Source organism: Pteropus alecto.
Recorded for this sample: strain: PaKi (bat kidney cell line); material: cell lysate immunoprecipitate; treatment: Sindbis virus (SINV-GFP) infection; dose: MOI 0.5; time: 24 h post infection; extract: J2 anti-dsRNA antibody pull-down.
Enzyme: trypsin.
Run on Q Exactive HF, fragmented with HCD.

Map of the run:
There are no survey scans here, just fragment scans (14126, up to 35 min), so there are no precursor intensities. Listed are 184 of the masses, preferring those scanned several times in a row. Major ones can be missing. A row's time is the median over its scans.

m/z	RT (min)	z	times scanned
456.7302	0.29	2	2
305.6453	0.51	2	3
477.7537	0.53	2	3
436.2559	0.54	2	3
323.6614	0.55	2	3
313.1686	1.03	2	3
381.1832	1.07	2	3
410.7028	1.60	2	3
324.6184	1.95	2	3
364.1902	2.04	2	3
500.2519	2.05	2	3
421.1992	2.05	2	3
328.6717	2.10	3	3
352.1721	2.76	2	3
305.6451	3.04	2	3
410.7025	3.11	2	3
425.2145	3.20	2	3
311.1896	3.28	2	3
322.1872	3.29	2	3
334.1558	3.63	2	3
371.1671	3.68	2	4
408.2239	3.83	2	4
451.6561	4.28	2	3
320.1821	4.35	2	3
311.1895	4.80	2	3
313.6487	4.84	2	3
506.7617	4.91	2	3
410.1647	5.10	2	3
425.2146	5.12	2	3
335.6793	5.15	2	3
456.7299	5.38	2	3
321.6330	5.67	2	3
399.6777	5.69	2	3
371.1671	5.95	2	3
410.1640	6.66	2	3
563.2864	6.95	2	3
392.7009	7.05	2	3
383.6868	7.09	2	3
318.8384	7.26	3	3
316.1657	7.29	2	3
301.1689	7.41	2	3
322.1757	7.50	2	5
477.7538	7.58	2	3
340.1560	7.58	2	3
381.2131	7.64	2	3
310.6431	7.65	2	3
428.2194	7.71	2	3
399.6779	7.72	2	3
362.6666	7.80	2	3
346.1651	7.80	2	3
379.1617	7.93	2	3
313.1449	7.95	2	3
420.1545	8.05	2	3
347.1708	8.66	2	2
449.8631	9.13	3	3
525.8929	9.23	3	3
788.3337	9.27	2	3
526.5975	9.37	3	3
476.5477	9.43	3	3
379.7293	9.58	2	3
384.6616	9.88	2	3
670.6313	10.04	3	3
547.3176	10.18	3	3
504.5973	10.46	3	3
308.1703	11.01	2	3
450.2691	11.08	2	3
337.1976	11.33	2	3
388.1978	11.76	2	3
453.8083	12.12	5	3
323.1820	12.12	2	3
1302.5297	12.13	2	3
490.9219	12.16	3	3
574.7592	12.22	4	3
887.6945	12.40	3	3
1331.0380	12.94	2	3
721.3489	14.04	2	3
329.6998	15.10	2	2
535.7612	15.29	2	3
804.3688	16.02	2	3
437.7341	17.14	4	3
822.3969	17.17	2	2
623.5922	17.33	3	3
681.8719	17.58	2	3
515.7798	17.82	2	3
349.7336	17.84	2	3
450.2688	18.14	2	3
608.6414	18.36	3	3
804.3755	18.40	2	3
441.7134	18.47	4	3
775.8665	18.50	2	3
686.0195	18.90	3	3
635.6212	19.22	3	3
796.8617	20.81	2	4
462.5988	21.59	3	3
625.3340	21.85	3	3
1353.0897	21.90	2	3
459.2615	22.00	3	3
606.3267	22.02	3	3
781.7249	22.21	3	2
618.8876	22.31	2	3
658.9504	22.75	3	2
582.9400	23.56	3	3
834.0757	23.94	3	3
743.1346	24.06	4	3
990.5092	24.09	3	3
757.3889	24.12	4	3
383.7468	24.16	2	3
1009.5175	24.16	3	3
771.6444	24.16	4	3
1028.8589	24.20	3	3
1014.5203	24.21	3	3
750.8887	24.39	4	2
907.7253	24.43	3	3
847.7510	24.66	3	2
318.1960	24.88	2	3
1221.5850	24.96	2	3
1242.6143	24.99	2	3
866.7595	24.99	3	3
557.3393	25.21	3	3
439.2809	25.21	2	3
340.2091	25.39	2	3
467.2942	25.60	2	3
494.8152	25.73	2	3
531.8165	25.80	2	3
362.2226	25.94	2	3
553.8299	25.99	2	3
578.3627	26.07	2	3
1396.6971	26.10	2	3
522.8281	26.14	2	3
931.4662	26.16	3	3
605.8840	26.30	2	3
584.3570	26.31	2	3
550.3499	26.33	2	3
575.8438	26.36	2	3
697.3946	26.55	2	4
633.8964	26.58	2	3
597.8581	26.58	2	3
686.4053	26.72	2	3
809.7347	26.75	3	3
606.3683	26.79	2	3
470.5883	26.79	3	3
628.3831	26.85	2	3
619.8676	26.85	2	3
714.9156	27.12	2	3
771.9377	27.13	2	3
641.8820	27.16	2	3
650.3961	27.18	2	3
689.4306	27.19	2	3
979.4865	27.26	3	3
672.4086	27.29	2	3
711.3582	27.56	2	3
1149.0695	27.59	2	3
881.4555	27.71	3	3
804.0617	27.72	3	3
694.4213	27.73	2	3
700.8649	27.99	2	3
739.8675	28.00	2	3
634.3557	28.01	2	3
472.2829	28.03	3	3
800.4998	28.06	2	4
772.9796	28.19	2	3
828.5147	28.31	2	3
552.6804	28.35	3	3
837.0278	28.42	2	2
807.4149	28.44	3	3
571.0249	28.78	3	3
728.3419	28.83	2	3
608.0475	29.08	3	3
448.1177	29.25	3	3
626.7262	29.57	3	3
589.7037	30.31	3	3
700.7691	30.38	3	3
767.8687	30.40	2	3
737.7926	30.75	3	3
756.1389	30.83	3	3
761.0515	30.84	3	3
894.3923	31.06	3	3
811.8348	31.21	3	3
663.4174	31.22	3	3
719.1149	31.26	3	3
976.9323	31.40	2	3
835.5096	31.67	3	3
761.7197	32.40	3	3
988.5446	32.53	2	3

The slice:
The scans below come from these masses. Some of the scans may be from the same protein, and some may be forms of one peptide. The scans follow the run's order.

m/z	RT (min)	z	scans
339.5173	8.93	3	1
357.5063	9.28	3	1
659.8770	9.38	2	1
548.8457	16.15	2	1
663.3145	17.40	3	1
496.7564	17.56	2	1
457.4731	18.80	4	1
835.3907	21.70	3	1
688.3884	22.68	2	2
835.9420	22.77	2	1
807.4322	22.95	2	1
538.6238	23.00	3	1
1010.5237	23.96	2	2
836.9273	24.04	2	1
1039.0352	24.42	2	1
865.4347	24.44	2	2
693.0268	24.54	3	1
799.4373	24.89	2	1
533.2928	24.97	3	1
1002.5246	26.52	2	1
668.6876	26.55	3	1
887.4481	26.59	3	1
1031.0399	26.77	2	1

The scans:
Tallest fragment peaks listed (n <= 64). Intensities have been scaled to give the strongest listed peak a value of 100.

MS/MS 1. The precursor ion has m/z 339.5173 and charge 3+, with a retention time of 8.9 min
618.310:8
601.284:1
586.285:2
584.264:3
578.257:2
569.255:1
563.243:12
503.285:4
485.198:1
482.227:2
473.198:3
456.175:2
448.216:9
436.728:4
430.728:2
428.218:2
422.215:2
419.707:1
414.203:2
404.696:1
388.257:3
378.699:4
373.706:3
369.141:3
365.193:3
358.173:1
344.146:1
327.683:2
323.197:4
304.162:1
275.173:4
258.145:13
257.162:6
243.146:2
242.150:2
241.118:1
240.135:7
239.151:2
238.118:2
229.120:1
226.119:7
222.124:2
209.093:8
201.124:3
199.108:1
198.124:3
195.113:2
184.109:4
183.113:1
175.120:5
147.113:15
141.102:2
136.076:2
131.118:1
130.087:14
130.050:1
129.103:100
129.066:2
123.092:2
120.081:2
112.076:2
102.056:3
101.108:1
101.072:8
Identified fragments:
147.113 y1
275.173 y2
388.257 y3
503.285 y4
618.310 y5
373.706 y6^2+
430.728 y7^2+
130.087 y1-NH3
257.162 y2-H2O
258.145 y2-NH3
601.284 y5-NH3
365.193 y6-NH3^2+
422.215 y7-NH3^2+
129.103 a1
243.146 a2
201.124 internal DI-CO
229.120 internal DI
242.150 internal IQ
344.146 internal DDI
358.173 internal NKD
473.198 internal NKDD
101.072 imm Q
101.108 imm K
Candidate sequences:
* [Carbamidomethyl]-VNKDDIQK [90%]

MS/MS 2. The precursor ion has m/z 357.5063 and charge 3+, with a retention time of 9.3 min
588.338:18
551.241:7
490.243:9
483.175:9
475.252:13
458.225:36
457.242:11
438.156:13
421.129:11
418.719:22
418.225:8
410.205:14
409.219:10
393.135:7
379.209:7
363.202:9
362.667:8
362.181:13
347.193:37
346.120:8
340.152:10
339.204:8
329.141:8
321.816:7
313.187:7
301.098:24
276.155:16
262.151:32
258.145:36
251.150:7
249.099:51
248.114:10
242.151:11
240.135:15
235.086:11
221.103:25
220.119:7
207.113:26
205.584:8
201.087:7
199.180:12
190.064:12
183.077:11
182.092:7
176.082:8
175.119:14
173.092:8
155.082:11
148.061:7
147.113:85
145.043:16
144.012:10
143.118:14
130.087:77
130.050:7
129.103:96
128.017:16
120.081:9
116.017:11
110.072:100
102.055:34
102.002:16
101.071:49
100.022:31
Identified fragments:
147.113 y1
276.155 y2
347.193 y3
475.252 y4
588.338 y5
363.202 y6^2+
346.120 b2
483.175 b3
362.667 b5^2+
129.103 y1-H2O
130.087 y1-NH3
258.145 y2-H2O
457.242 y4-H2O
458.225 y4-NH3
418.225 y7-H2O^2+
418.719 y7-NH3^2+
190.064 a1
173.092 internal AE-CO
183.077 internal AE-H2O
201.087 internal AE
242.151 internal LQ
251.150 internal HL
313.187 internal LQA
379.209 internal QHL
101.071 imm Q
102.055 imm E
110.072 imm H
Candidate sequences:
* [Carbamidomethyl]-C[Carbamidomethyl]QHLQAEK [70%]

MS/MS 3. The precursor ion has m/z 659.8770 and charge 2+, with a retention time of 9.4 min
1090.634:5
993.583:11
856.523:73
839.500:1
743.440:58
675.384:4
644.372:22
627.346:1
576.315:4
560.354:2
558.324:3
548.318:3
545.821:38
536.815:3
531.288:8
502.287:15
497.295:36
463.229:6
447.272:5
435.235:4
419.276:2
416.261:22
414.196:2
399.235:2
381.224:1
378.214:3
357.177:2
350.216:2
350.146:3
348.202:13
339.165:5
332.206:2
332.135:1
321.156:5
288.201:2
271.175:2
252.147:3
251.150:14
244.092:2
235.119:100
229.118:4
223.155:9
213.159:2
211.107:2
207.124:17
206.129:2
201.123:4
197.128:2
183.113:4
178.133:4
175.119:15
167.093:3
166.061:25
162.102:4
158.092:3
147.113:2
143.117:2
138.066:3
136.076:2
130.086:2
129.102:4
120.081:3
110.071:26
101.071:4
Identified fragments:
175.119 y1
288.201 y2
416.261 y3
531.288 y4
644.372 y5
743.440 y6
856.523 y7
993.583 y8
497.295 y8^2+
1090.634 y9
545.821 y9^2+
229.118 b2
463.229 b4
576.315 b5
675.384 b6
158.092 y1-NH3
271.175 y2-NH3
399.235 y3-NH3
627.346 y5-NH3
839.500 y7-NH3
536.815 y9-H2O^2+
211.107 b2-H2O
201.123 a2
435.235 a4
548.318 a5
207.124 internal PH-CO
213.159 internal LV
223.155 internal HL-CO
235.119 internal PH
244.092 internal DQ
251.150 internal HL
348.202 internal PHL
350.146 internal DPH
350.216 internal HLV
357.177 internal LDQ
447.272 internal PHLV
560.354 internal PHLVL
101.071 imm Q
110.071 imm H
Candidate sequences:
* LDPHLVLDQLR [99%]

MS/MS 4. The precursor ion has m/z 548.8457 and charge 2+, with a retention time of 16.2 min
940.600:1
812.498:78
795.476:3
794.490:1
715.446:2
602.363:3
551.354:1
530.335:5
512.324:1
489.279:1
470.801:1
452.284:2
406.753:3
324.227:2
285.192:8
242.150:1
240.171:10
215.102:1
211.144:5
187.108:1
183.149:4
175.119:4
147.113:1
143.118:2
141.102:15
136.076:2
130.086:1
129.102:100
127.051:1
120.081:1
Identified fragments:
175.119 y1
489.279 y4
602.363 y5
715.446 y6
812.498 y7
406.753 y7^2+
940.600 y8
470.801 y8^2+
285.192 b2
794.490 y7-H2O
795.476 y7-NH3
129.102 a1
183.149 internal PL-CO
187.108 internal VS
211.144 internal PL
242.150 internal LQ
324.227 internal PLL
452.284 internal PLLQ
551.354 internal PLLQV
Candidate sequences:
* [Carbamidomethyl]-VKPLLQVSR [85%]

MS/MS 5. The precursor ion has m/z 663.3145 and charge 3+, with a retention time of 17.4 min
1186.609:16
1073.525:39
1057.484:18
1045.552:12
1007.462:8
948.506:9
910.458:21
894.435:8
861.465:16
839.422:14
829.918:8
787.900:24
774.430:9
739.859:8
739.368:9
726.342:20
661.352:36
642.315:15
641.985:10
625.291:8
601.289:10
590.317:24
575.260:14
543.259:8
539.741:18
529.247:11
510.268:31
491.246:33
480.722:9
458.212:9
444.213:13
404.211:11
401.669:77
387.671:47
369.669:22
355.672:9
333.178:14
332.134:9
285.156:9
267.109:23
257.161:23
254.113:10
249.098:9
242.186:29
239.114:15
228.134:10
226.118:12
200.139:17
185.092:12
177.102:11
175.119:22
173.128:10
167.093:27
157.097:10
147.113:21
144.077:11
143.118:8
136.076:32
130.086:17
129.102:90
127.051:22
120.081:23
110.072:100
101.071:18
Identified fragments:
175.119 y1
510.268 y4
625.291 y5
726.342 y6
839.422 y7
910.458 y8
1073.525 y9
1186.609 y10
739.368 y12^2+
787.900 y13^2+
267.109 b2
401.669 b6^2+
458.212 b7^2+
539.741 b8^2+
575.260 b9^2+
249.098 b2-H2O
239.114 a2
641.985 prec-CH4SO^3+
110.072 imm H
136.076 imm Y
642.315 prec-CH4SO^3+ isotope
Candidate sequences:
* HEM[Oxidation]PPH[Carbamidomethyl]IYAITDTAYR [75%]

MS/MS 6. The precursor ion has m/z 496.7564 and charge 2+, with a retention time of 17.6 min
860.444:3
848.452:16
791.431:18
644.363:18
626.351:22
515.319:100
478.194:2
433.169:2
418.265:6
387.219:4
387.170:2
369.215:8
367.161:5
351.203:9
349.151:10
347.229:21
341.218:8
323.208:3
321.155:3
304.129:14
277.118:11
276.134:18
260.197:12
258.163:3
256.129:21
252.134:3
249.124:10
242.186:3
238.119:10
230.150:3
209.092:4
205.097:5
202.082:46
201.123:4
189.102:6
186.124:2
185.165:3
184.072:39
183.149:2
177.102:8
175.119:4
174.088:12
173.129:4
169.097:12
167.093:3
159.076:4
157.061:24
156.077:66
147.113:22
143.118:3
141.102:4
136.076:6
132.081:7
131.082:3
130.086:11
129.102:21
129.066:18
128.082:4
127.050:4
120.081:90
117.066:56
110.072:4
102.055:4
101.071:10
Identified fragments:
147.113 y1
260.197 y2
347.229 y3
418.265 y4
515.319 y5
258.163 y5^2+
644.363 y6
791.431 y7
848.452 y8
202.082 b2
349.151 b3
478.194 b4
129.102 y1-H2O
130.086 y1-NH3
242.186 y2-H2O
201.123 y4-NH3^2+
626.351 y6-H2O
184.072 b2-H2O
117.066 a1
174.088 a2
321.155 a3
131.082 internal AS-CO
141.102 internal PA-CO
159.076 internal AS
169.097 internal PA
177.102 internal GF-CO
205.097 internal GF
238.119 internal PAS-H2O
249.124 internal FE-CO
256.129 internal PAS
277.118 internal FE
369.215 internal PASL
102.055 imm E
120.081 imm F
Candidate sequences:
* [Carbamidomethyl]-SGFEPASLK [90%]

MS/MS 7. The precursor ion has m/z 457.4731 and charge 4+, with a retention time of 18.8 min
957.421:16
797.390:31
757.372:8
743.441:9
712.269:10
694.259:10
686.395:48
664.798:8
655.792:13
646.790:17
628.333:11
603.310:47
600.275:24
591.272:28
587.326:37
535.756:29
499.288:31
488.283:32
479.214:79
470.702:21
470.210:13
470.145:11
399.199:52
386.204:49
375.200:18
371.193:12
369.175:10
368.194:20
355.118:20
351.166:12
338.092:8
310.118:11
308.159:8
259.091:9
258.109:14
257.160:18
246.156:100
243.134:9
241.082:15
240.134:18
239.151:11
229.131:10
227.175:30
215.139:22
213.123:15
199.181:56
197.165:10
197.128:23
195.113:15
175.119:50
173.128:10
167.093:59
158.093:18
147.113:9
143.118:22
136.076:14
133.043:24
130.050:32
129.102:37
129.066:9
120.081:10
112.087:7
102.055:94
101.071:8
Identified fragments:
175.119 y1
246.156 y2
375.200 y3
488.283 y4
603.310 y5
797.390 y6
399.199 y6^2+
957.421 y7
479.214 y7^2+
535.756 y8^2+
600.275 y9^2+
664.798 y10^2+
257.160 b2
386.204 b3
499.288 b4
628.333 b5
757.372 b6
158.093 y1-NH3
229.131 y2-NH3
470.210 y7-H2O^2+
470.702 y7-NH3^2+
591.272 y9-H2O^2+
655.792 y10-H2O^2+
239.151 b2-H2O
240.134 b2-NH3
120.081 b2-H2O^2+
368.194 b3-H2O
369.175 b3-NH3
215.139 internal EL-CO
241.082 internal EE-H2O
243.134 internal EL
258.109 internal QE
259.091 internal EE
355.118 internal C[Carbamidomethyl]H[Carbamidomethyl]
371.193 internal QEL
470.145 internal C[Carbamidomethyl]H[Carbamidomethyl]D
101.071 imm Q
102.055 imm E
112.087 imm R-NH3
133.043 imm C(cam)
Candidate sequences:
* KQELEEIC[Carbamidomethyl]H[Carbamidomethyl]DLEAR [90%]

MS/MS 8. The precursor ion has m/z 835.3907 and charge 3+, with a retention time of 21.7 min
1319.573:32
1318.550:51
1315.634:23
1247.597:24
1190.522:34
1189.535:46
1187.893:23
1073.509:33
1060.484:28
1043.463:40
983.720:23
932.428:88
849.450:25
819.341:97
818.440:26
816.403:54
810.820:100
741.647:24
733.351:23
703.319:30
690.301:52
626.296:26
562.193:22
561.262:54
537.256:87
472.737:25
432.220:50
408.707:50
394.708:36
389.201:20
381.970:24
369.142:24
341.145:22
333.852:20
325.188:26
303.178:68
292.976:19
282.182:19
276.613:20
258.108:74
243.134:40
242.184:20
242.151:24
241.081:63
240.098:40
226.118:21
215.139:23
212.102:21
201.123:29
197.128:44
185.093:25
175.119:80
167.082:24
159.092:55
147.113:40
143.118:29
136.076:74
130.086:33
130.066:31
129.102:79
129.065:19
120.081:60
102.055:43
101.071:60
Identified fragments:
175.119 y1
303.178 y3
432.220 y4
561.262 y5
690.301 y6
819.341 y7
932.428 y8
1060.484 y9
1189.535 y10
1318.550 y11
167.082 b2^2+
703.319 b5
816.403 b6
408.707 b6^2+
472.737 b7^2+
1073.509 b8
537.256 b8^2+
1315.634 b10
1043.463 y9-NH3
240.098 internal EGA-H2O
258.108 internal EGA
101.071 imm Q
102.055 imm E
Candidate sequences:
* [Carbamidomethyl]-KM[Oxidation]QQNIQELEEQLEEEEGAR [40%]
* K[Carbamidomethyl]M[Oxidation]QQNIQELEEQLEEEEGAR [10%]
Localization is not certain.

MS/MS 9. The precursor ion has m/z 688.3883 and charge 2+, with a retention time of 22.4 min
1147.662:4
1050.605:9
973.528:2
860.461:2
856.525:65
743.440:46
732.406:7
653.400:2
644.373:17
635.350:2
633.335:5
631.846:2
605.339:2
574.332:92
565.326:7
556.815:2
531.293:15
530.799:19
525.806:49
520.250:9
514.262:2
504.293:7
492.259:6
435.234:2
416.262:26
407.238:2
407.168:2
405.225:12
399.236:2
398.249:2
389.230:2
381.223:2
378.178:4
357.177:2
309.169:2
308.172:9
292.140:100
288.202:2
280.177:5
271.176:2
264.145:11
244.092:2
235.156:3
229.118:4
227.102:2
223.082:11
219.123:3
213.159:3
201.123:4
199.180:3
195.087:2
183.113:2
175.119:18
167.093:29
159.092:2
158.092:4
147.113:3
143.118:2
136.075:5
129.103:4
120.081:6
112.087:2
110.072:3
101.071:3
Compared with scan 3, this peptide measures about 57.02 Da heavier. Shared peaks include scan 3's b2, y1, y2, y3, y4, y5, y6 and y7. Moved by the same mass, divided by the ion's charge: that scan's b4 to 520.250, b5 to 633.335, b6 to 732.406, y8 to 1050.605, y8^2+ to 525.806.
Identified fragments:
175.119 y1
288.202 y2
416.262 y3
531.293 y4
644.373 y5
743.440 y6
856.525 y7
1050.605 y8
525.806 y8^2+
1147.662 y9
574.332 y9^2+
631.846 y10^2+
229.118 b2
520.250 b4
633.335 b5
732.406 b6
158.092 y1-NH3
271.176 y2-NH3
398.249 y3-H2O
399.236 y3-NH3
514.262 y4-NH3
565.326 y9-H2O^2+
201.123 a2
492.259 a4
605.339 a5
213.159 internal LV
244.092 internal DQ
264.145 internal PH[Carbamidomethyl]-CO
280.177 internal H[Carbamidomethyl]L-CO
292.140 internal PH[Carbamidomethyl]
308.172 internal H[Carbamidomethyl]L
357.177 internal LDQ
405.225 internal PH[Carbamidomethyl]L
407.168 internal DPH[Carbamidomethyl]
407.238 internal H[Carbamidomethyl]LV
504.293 internal PH[Carbamidomethyl]LV
101.071 imm Q
110.072 imm H
112.087 imm R-NH3
Candidate sequences:
* LDPH[Carbamidomethyl]LVLDQLR [90%]

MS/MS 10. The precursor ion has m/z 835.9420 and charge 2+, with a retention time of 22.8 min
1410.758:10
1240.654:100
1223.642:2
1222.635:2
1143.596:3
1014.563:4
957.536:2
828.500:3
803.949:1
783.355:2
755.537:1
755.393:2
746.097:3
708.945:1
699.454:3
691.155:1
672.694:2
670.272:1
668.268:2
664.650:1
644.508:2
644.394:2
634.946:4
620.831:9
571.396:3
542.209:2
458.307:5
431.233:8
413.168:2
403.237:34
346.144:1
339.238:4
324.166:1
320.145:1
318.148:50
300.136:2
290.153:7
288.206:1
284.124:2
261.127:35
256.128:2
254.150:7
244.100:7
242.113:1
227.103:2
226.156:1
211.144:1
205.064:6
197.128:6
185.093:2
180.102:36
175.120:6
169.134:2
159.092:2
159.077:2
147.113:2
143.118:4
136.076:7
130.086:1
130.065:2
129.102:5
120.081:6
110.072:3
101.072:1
Identified fragments:
175.120 y1
288.206 y2
458.307 y4
571.396 y5
699.454 y6
828.500 y7
957.536 y8
1143.596 y9
1240.654 y10
620.831 y10^2+
1410.758 y12
261.127 b2
318.148 b3
431.233 b4
1222.635 y10-H2O
1223.642 y10-NH3
197.128 b2-CH4SO
254.150 b3-CH4SO
300.136 b3-H2O
290.153 a3
403.237 a4
803.949 prec-CH4SO^2+
205.064 internal M[Oxidation]G
211.144 internal IP
256.128 internal PE[Carbamidomethyl]-CO
284.124 internal PE[Carbamidomethyl]
413.168 internal PE[Carbamidomethyl]E
542.209 internal PE[Carbamidomethyl]EE
670.272 internal PE[Carbamidomethyl]EEQ
783.355 internal PE[Carbamidomethyl]EEQI
101.072 imm Q
Candidate sequences:
* IM[Oxidation]GIPE[Carbamidomethyl]EEQIGLLR [45%]
* IM[Oxidation]GIPEE[Carbamidomethyl]EQIGLLR [30%]
Localization is not certain.

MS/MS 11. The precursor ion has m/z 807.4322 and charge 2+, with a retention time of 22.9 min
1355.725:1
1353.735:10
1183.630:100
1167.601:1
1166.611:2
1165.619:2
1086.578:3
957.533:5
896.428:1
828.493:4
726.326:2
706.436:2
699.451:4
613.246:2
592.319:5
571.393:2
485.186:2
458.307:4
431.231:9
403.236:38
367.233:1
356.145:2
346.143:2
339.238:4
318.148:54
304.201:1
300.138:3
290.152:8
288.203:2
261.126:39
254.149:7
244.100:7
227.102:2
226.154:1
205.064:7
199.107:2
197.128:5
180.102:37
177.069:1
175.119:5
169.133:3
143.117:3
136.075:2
Identified fragments:
175.119 y1
288.203 y2
458.307 y4
571.393 y5
699.451 y6
828.493 y7
957.533 y8
1086.578 y9
1183.630 y10
592.319 y10^2+
1353.735 y12
261.126 b2
318.148 b3
431.231 b4
1165.619 y10-H2O
1166.611 y10-NH3
197.128 b2-CH4SO
254.149 b3-CH4SO
300.138 b3-H2O
367.233 b4-CH4SO
290.152 a3
403.236 a4
177.069 internal M[Oxidation]G-CO
199.107 internal PE-CO
205.064 internal M[Oxidation]G
227.102 internal PE
356.145 internal PEE
485.186 internal PEEE
613.246 internal PEEEQ
726.326 internal PEEEQI
Candidate sequences:
* IM[Oxidation]GIPEEEQIGLLR [99%]

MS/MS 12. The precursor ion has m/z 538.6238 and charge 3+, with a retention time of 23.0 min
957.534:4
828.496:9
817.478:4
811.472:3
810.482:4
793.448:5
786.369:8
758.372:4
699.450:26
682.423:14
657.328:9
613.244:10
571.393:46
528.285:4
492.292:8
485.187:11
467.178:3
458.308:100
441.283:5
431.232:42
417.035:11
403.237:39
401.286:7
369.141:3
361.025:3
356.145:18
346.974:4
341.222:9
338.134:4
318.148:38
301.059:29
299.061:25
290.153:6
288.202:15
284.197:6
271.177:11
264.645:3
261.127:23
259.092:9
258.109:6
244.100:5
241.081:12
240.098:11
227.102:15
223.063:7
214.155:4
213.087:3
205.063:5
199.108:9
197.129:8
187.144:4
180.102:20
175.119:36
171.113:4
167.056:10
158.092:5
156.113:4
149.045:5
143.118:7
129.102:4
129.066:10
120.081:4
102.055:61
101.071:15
Same neutral mass as scan 11, at another charge and at about the same time. Recurring here: that scan's b4, y1, y2, y4, y5, y6, y7 and y8.
Identified fragments:
175.119 y1
288.202 y2
401.286 y3
458.308 y4
571.393 y5
699.450 y6
828.496 y7
957.534 y8
261.127 b2
318.148 b3
431.232 b4
528.285 b5
657.328 b6
786.369 b7
158.092 y1-NH3
271.177 y2-NH3
441.283 y4-NH3
682.423 y6-NH3
810.482 y7-H2O
811.472 y7-NH3
197.129 b2-CH4SO
290.153 a3
403.237 a4
758.372 a7
143.118 internal GI-CO
171.113 internal GI
199.108 internal PE-CO
205.063 internal M[Oxidation]G
227.102 internal PE
240.098 internal EQ-H2O
241.081 internal EE-H2O
258.109 internal EQ
259.092 internal EE
284.197 internal IGL
338.134 internal PEE-H2O
356.145 internal PEE
485.187 internal PEEE
613.244 internal PEEEQ
101.071 imm Q
102.055 imm E
Candidate sequences:
* IM[Oxidation]GIPEEEQIGLLR [99%]

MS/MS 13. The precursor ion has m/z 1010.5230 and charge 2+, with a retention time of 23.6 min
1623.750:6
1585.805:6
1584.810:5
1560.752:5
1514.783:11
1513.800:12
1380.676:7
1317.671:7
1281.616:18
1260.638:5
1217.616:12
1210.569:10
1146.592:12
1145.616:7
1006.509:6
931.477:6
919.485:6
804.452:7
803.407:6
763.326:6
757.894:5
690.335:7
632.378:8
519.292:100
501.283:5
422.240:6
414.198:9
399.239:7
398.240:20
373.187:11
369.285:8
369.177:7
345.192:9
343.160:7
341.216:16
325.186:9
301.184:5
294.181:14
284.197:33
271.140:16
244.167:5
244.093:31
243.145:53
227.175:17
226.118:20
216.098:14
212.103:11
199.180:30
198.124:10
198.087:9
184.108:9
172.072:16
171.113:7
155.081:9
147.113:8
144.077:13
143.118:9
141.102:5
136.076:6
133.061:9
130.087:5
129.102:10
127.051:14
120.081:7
Identified fragments:
147.113 y1
294.181 y2
422.240 y4
519.292 y5
632.378 y6
804.452 y8
919.485 y9
1006.509 y10
1210.569 y12
1281.616 y13
1380.676 y14
1623.750 y16
227.175 b2
284.197 b3
129.102 y1-H2O
130.087 y1-NH3
1217.616 y13-CH4SO
199.180 a2
226.118 internal PGA
343.160 internal DQV
373.187 internal PGAF
414.198 internal GLDQ
120.081 imm F
Candidate sequences:
* IIGLDQVAGM[Oxidation]SDTALPGAFK [99%]

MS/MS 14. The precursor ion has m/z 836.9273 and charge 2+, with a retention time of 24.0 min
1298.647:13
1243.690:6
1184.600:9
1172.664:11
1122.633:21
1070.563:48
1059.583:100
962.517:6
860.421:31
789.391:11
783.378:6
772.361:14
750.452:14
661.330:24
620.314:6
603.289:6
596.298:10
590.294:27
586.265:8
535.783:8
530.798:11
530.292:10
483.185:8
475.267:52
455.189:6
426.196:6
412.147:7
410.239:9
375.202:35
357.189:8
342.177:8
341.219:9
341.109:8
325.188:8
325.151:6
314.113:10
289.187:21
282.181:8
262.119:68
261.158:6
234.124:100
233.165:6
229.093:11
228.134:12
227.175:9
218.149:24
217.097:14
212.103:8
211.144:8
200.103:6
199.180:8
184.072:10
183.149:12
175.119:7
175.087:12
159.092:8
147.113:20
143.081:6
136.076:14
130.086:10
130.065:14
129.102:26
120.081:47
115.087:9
Identified fragments:
147.113 y1
218.149 y2
289.187 y3
475.267 y4
590.294 y5
661.330 y6
789.391 y7
860.421 y8
1070.563 y10
535.783 y10^2+
1184.600 y11
1298.647 y12
262.119 b2
375.202 b3
603.289 b5
129.102 y1-H2O
130.086 y1-NH3
772.361 y7-NH3
357.189 b3-H2O
586.265 b5-NH3
234.124 a2
115.087 internal AA-CO
143.081 internal AA
183.149 internal PL-CO
200.103 internal AQ
211.144 internal PL
212.103 internal NP
228.134 internal IN
229.093 internal NN
233.165 internal FI-CO
261.158 internal FI
282.181 internal PLA
325.188 internal NPL
342.177 internal INN
410.239 internal PLAQ
120.081 imm F
159.092 imm W
Candidate sequences:
* NFINNPLAQADWAAK [99%]

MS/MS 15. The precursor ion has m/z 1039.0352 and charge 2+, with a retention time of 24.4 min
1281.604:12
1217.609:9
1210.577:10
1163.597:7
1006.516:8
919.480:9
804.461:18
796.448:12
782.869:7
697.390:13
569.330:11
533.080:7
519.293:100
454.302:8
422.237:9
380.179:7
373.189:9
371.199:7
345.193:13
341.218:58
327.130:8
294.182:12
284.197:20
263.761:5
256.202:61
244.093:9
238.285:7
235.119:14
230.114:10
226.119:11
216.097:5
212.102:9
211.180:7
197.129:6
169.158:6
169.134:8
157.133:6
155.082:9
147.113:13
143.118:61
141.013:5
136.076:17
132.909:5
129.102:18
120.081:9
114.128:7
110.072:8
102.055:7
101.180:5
Compared with scan 13, this peptide measures about 57.02 Da heavier. The peaks in common include scan 13's y2, y4, y5, y8, y9, y10, y12 and y13. Moved by the same mass: that scan's b2 to 284.197, b3 to 341.218.
Identified fragments:
147.113 y1
294.182 y2
422.237 y4
519.293 y5
804.461 y8
919.480 y9
1006.516 y10
1210.577 y12
1281.604 y13
284.197 b2
341.218 b3
454.302 b4
569.330 b5
697.390 b6
796.448 b7
129.102 y1-H2O
1217.609 y13-CH4SO
143.118 a1
256.202 a2
155.082 internal PG
216.097 internal DQ-CO
226.119 internal PGA
244.093 internal DQ
373.189 internal PGAF
120.081 imm F
Candidate sequences:
* [Carbamidomethyl]-IIGLDQVAGM[Oxidation]SDTALPGAFK [75%]

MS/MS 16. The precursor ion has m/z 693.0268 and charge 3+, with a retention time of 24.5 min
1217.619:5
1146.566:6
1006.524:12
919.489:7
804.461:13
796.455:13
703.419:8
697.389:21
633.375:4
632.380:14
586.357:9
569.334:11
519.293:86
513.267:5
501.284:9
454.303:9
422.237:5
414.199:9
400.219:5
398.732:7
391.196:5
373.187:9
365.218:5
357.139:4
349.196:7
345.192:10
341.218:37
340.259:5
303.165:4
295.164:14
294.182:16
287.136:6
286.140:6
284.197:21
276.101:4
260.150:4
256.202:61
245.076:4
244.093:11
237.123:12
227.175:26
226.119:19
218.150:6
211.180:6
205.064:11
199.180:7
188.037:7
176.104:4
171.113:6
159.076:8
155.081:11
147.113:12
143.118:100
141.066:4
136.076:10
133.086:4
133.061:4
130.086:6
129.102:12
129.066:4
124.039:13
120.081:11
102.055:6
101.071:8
Relative to scan 13, this peptide measures about 57.03 Da heavier. Shared peaks include scan 13's y1, y2, y4, y5, y6, y8, y9 and y10. Moved by the same mass: scan 13's b2 to 284.197, b3 to 341.218.
Identified fragments:
147.113 y1
294.182 y2
365.218 y3
422.237 y4
519.293 y5
260.150 y5^2+
632.380 y6
703.419 y7
804.461 y8
919.489 y9
1006.524 y10
171.113 b1
284.197 b2
341.218 b3
454.303 b4
569.334 b5
697.389 b6
796.455 b7
129.102 y1-H2O
130.086 y1-NH3
1217.619 y13-CH4SO
143.118 a1
256.202 a2
129.066 internal AG
155.081 internal PG
205.064 internal GM[Oxidation]
226.119 internal PGA
244.093 internal DQ
276.101 internal AGM[Oxidation]
286.140 internal GLD
373.187 internal PGAF
414.199 internal GLDQ
101.071 imm Q
120.081 imm F
Candidate sequences:
* [Carbamidomethyl]-IIGLDQVAGM[Oxidation]SDTALPGAFK [90%]

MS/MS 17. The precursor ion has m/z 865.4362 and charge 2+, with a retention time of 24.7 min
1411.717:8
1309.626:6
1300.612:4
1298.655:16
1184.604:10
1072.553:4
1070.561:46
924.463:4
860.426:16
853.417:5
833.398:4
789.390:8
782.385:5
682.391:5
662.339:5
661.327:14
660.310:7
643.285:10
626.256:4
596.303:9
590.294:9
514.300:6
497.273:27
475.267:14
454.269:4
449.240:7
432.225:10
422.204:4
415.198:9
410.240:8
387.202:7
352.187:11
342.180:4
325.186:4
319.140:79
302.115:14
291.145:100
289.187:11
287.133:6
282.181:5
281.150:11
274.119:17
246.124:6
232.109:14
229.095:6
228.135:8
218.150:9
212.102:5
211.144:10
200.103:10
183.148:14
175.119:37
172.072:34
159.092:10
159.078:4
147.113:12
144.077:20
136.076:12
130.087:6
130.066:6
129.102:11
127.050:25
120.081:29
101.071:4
Against scan 14, this peptide measures about 57.02 Da heavier. Recurring here: that scan's y4, y5, y6, y7, y8, y10, y11 and y12. Moved by the same mass: that scan's b2 to 319.140, b3 to 432.225, b5 to 660.310.
Identified fragments:
147.113 y1
218.150 y2
289.187 y3
475.267 y4
590.294 y5
661.327 y6
789.390 y7
860.426 y8
1070.561 y10
1184.604 y11
1298.655 y12
172.072 b1
319.140 b2
432.225 b3
660.310 b5
129.102 y1-H2O
130.087 y1-NH3
422.204 y8-NH3^2+
302.115 b2-NH3
415.198 b3-NH3
643.285 b5-NH3
853.417 b7-NH3
924.463 b8-NH3
144.077 a1
291.145 a2
183.148 internal PL-CO
200.103 internal AQ
211.144 internal PL
212.102 internal NP
228.135 internal IN
229.095 internal NN
282.181 internal PLA
325.186 internal NPL
342.180 internal INN
410.240 internal PLAQ
596.303 internal PLAQAD
101.071 imm Q
120.081 imm F
159.092 imm W
Candidate sequences:
* [Carbamidomethyl]-NFINNPLAQADWAAK [60%]

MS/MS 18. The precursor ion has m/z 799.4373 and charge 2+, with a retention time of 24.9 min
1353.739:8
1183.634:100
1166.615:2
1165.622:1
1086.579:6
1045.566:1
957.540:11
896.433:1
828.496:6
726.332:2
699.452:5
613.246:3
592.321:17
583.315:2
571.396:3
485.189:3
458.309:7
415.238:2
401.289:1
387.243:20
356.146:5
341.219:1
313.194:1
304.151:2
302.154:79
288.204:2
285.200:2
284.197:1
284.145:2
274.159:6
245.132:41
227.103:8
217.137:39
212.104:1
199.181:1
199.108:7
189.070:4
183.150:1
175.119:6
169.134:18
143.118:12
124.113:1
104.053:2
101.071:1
Relative to scan 12, this peptide measures about 15.99 Da lighter. The peaks in common include that scan's y1, y2, y3, y4, y5, y6, y7 and y8. Moved by the same mass: that scan's b2 to 245.132, b3 to 302.154, b4 to 415.238.
Identified fragments:
175.119 y1
288.204 y2
401.289 y3
458.309 y4
571.396 y5
699.452 y6
828.496 y7
957.540 y8
1086.579 y9
1183.634 y10
592.321 y10^2+
1353.739 y12
245.132 b2
302.154 b3
415.238 b4
1165.622 y10-H2O
1166.615 y10-NH3
583.315 y10-H2O^2+
284.145 b3-H2O
217.137 a2
274.159 a3
387.243 a4
189.070 internal MG
199.108 internal PE-CO
227.103 internal PE
284.197 internal IGL
356.146 internal PEE
485.189 internal PEEE
613.246 internal PEEEQ
726.332 internal PEEEQI
101.071 imm Q
104.053 imm M
Candidate sequences:
* IMGIPEEEQIGLLR [99%]

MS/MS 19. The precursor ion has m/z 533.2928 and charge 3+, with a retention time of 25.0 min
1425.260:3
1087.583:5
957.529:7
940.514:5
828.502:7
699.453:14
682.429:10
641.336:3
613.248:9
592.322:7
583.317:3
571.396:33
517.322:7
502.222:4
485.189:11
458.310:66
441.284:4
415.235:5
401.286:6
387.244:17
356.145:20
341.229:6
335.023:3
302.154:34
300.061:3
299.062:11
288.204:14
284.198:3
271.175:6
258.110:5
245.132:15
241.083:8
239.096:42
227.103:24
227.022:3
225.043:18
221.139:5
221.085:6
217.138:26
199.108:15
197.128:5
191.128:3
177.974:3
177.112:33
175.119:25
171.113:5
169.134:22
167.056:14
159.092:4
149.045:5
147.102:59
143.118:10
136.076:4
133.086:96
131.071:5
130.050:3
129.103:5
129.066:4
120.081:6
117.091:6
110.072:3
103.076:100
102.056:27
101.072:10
Same neutral mass as scan 18, at another charge and at about the same time. Recurring here: scan 18's y1, y2, y3, y4, y5, y6, y7 and y10^2+.
Identified fragments:
175.119 y1
288.204 y2
401.286 y3
458.310 y4
571.396 y5
699.453 y6
828.502 y7
592.322 y10^2+
245.132 b2
302.154 b3
415.235 b4
641.336 b6
271.175 y2-NH3
441.284 y4-NH3
682.429 y6-NH3
940.514 y8-NH3
583.317 y10-H2O^2+
217.138 a2
387.244 a4
284.198 internal IGL
356.145 internal PEE
485.189 internal PEEE
613.248 internal PEEEQ
101.072 imm Q
102.056 imm E
Candidate sequences:
* IMGIPEEEQIGLLR [99%]

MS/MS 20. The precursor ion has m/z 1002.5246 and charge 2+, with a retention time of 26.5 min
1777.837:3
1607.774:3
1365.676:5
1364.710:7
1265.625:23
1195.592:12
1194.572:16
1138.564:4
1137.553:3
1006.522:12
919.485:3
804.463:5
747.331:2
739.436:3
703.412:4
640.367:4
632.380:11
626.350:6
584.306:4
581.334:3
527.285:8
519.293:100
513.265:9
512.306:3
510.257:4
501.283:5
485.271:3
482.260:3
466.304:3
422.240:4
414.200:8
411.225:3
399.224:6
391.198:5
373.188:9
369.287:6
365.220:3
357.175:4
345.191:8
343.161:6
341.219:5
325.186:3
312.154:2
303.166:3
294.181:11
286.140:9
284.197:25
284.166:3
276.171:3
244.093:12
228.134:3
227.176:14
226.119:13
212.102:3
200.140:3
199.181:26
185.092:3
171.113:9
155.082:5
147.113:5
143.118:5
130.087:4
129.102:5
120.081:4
Compared with scan 13, this peptide measures about 16.00 Da lighter. The peaks in common include that scan's y1, y2, y4, y5, y6, y8, y9 and y10. Shifted by that mass: that scan's y12 to 1194.572, y13 to 1265.625, y16 to 1607.774.
Identified fragments:
147.113 y1
294.181 y2
365.220 y3
422.240 y4
519.293 y5
632.380 y6
703.412 y7
804.463 y8
919.485 y9
1006.522 y10
1137.553 y11
1194.572 y12
1265.625 y13
1607.774 y16
227.176 b2
284.197 b3
512.306 b5
640.367 b6
739.436 b7
129.102 y1-H2O
130.087 y1-NH3
276.171 y2-H2O
199.181 a2
143.118 internal IG-CO
155.082 internal PG
171.113 internal IG
200.140 internal QV-CO
226.119 internal PGA
228.134 internal QV
244.093 internal DQ
286.140 internal GLD
343.161 internal DQV
357.175 internal LDQ
373.188 internal PGAF
399.224 internal IGLD
414.200 internal GLDQ
120.081 imm F
1138.564 y11 isotope
Candidate sequences:
* IIGLDQVAGMSDTALPGAFK [99%]

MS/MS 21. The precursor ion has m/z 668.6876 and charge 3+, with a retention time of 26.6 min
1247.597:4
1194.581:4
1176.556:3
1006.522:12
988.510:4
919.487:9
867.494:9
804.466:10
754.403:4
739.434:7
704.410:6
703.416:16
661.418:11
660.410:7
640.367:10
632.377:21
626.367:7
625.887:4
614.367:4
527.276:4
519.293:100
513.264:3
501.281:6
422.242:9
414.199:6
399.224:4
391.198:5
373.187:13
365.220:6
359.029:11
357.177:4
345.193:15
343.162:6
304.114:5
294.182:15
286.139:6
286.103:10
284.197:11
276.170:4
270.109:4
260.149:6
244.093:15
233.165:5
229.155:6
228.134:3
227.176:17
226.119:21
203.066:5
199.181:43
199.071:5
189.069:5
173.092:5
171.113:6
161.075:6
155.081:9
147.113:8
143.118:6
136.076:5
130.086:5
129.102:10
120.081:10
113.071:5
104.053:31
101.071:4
The same neutral mass as scan 20, at another charge and at about the same time. Shared peaks include scan 20's y4, y5, y6, y7, y8, y9, y10 and y12.
Identified fragments:
147.113 y1
294.182 y2
365.220 y3
422.242 y4
519.293 y5
260.149 y5^2+
632.377 y6
703.416 y7
804.466 y8
919.487 y9
1006.522 y10
1194.581 y12
227.176 b2
284.197 b3
640.367 b6
739.434 b7
867.494 b9
129.102 y1-H2O
130.086 y1-NH3
276.170 y2-H2O
988.510 y10-H2O
1247.597 y13-H2O
199.181 a2
143.118 internal IG-CO
155.081 internal PG
161.075 internal GM-CO
171.113 internal IG
173.092 internal TA
189.069 internal GM
203.066 internal SD
226.119 internal PGA
228.134 internal QV
244.093 internal DQ
286.103 internal SDT-H2O
286.139 internal GLD
304.114 internal SDT
343.162 internal DQV
357.177 internal LDQ
373.187 internal PGAF
399.224 internal IGLD
414.199 internal GLDQ
101.071 imm Q
104.053 imm M
120.081 imm F
Candidate sequences:
* IIGLDQVAGMSDTALPGAFK [99%]

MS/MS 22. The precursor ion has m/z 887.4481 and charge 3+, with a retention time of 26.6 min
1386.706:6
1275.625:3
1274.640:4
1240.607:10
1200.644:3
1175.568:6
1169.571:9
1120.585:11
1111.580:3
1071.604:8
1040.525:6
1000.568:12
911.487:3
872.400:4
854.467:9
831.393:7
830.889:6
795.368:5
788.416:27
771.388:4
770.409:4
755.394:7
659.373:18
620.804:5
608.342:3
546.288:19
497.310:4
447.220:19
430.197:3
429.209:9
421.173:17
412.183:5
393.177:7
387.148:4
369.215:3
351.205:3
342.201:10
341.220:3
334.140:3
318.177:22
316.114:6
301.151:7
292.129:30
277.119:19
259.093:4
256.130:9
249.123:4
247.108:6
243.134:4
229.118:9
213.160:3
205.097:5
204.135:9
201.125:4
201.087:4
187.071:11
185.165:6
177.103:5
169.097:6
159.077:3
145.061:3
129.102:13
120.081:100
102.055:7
Identified fragments:
204.135 y2
318.177 y3
447.220 y4
546.288 y5
659.373 y6
788.416 y7
1000.568 y9
1071.604 y10
1200.644 y11
1386.706 y13
1120.585 y21^2+
145.061 b2
292.129 b3
421.173 b4
1175.568 b11
795.368 b15^2+
830.889 b16^2+
129.102 y1-H2O
301.151 y3-NH3
429.209 y4-H2O
430.197 y4-NH3
770.409 y7-H2O
771.388 y7-NH3
1111.580 y21-H2O^2+
393.177 a4
159.077 internal AS
169.097 internal PA
177.103 internal GF-CO
185.165 internal IV-CO
187.071 internal GE
201.087 internal EA
201.125 internal SL
205.097 internal GF
213.160 internal IV
229.118 internal EV
243.134 internal EL
249.123 internal FE-CO
256.130 internal PAS
259.093 internal EE
277.119 internal FE
316.114 internal GEE
334.140 internal GFE
342.201 internal IVE
369.215 internal PASL
497.310 internal PASLK
102.055 imm E
120.081 imm F
831.393 b16^2+ isotope
Candidate sequences:
* SGFEPASLKEEVGEEAIVELVENGK [99%]

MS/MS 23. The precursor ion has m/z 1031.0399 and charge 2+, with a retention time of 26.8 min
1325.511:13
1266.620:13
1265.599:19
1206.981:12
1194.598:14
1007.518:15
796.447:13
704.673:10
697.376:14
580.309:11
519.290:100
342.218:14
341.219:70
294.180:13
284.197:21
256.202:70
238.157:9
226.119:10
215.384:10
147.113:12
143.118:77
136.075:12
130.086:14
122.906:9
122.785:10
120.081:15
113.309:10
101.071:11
Identified fragments:
147.113 y1
294.180 y2
519.290 y5
1194.598 y12
1265.599 y13
284.197 b2
341.219 b3
697.376 b6
796.447 b7
130.086 y1-NH3
143.118 a1
256.202 a2
226.119 internal PGA
101.071 imm Q
120.081 imm F
Candidate sequences:
* [Carbamidomethyl]-IIGLDQVAGMSDTALPGAFK [40%]

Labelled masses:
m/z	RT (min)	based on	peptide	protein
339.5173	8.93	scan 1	[Carbamidomethyl]-VNKDDIQK	Myosin-9 (L5KG11)
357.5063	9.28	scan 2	[Carbamidomethyl]-C[Carbamidomethyl]QHLQAEK (uncertain)	Myosin-9 (L5KG11), if the peptide is right
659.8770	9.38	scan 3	LDPHLVLDQLR	Myosin-9 (L5KG11)
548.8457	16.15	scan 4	[Carbamidomethyl]-VKPLLQVSR	Myosin-9 (L5KG11)
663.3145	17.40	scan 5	HEM[Oxidation]PPH[Carbamidomethyl]IYAITDTAYR (uncertain)	Myosin-9 (L5KG11), if the peptide is right
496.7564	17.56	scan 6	[Carbamidomethyl]-SGFEPASLK	Myosin-9 (L5KG11)
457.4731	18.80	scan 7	KQELEEIC[Carbamidomethyl]H[Carbamidomethyl]DLEAR	Myosin-9 (L5KG11)
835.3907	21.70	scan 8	[Carbamidomethyl]-KM[Oxidation]QQNIQELEEQLEEEEGAR (only a guess)	Myosin-9 (L5KG11), if the peptide is right
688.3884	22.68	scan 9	LDPH[Carbamidomethyl]LVLDQLR	Myosin-9 (L5KG11)
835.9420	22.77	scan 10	IM[Oxidation]GIPE[Carbamidomethyl]EEQIGLLR (only a guess)	Myosin-9 (L5KG11), if the peptide is right
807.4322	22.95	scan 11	IM[Oxidation]GIPEEEQIGLLR	Myosin-9 (L5KG11)
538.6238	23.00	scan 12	IM[Oxidation]GIPEEEQIGLLR	Myosin-9 (L5KG11)
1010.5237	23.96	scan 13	IIGLDQVAGM[Oxidation]SDTALPGAFK	Myosin-9 (L5KG11)
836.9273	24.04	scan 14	NFINNPLAQADWAAK	Myosin-9 (L5KG11)
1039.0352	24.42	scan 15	[Carbamidomethyl]-IIGLDQVAGM[Oxidation]SDTALPGAFK (uncertain)	Myosin-9 (L5KG11), if the peptide is right
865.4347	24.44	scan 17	[Carbamidomethyl]-NFINNPLAQADWAAK (uncertain)	Myosin-9 (L5KG11), if the peptide is right
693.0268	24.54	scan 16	[Carbamidomethyl]-IIGLDQVAGM[Oxidation]SDTALPGAFK	Myosin-9 (L5KG11)
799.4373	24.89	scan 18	IMGIPEEEQIGLLR	Myosin-9 (L5KG11)
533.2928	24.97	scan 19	IMGIPEEEQIGLLR	Myosin-9 (L5KG11)
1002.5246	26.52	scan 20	IIGLDQVAGMSDTALPGAFK	Myosin-9 (L5KG11)
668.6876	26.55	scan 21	IIGLDQVAGMSDTALPGAFK	Myosin-9 (L5KG11)
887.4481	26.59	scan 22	SGFEPASLKEEVGEEAIVELVENGK	Myosin-9 (L5KG11)
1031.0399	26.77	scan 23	[Carbamidomethyl]-IIGLDQVAGMSDTALPGAFK (only a guess)	Myosin-9 (L5KG11), if the peptide is right

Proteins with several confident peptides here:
- Scans 1, 3, 4, 6, 7, 9, 11, 12, 13, 14, 16, 18, 19, 20, 21 and 22: 9 peptides of Myosin-9 (PAL_GLEAN10015410, L5KG11). These scans cover residues 15-29, 39-63, 67-74, 328-341, 639-658, 704-714, 855-863 and 931-944 of its 1981 residues. Scans 2, 5, 8, 10, 15, 17 and 23 may belong here too.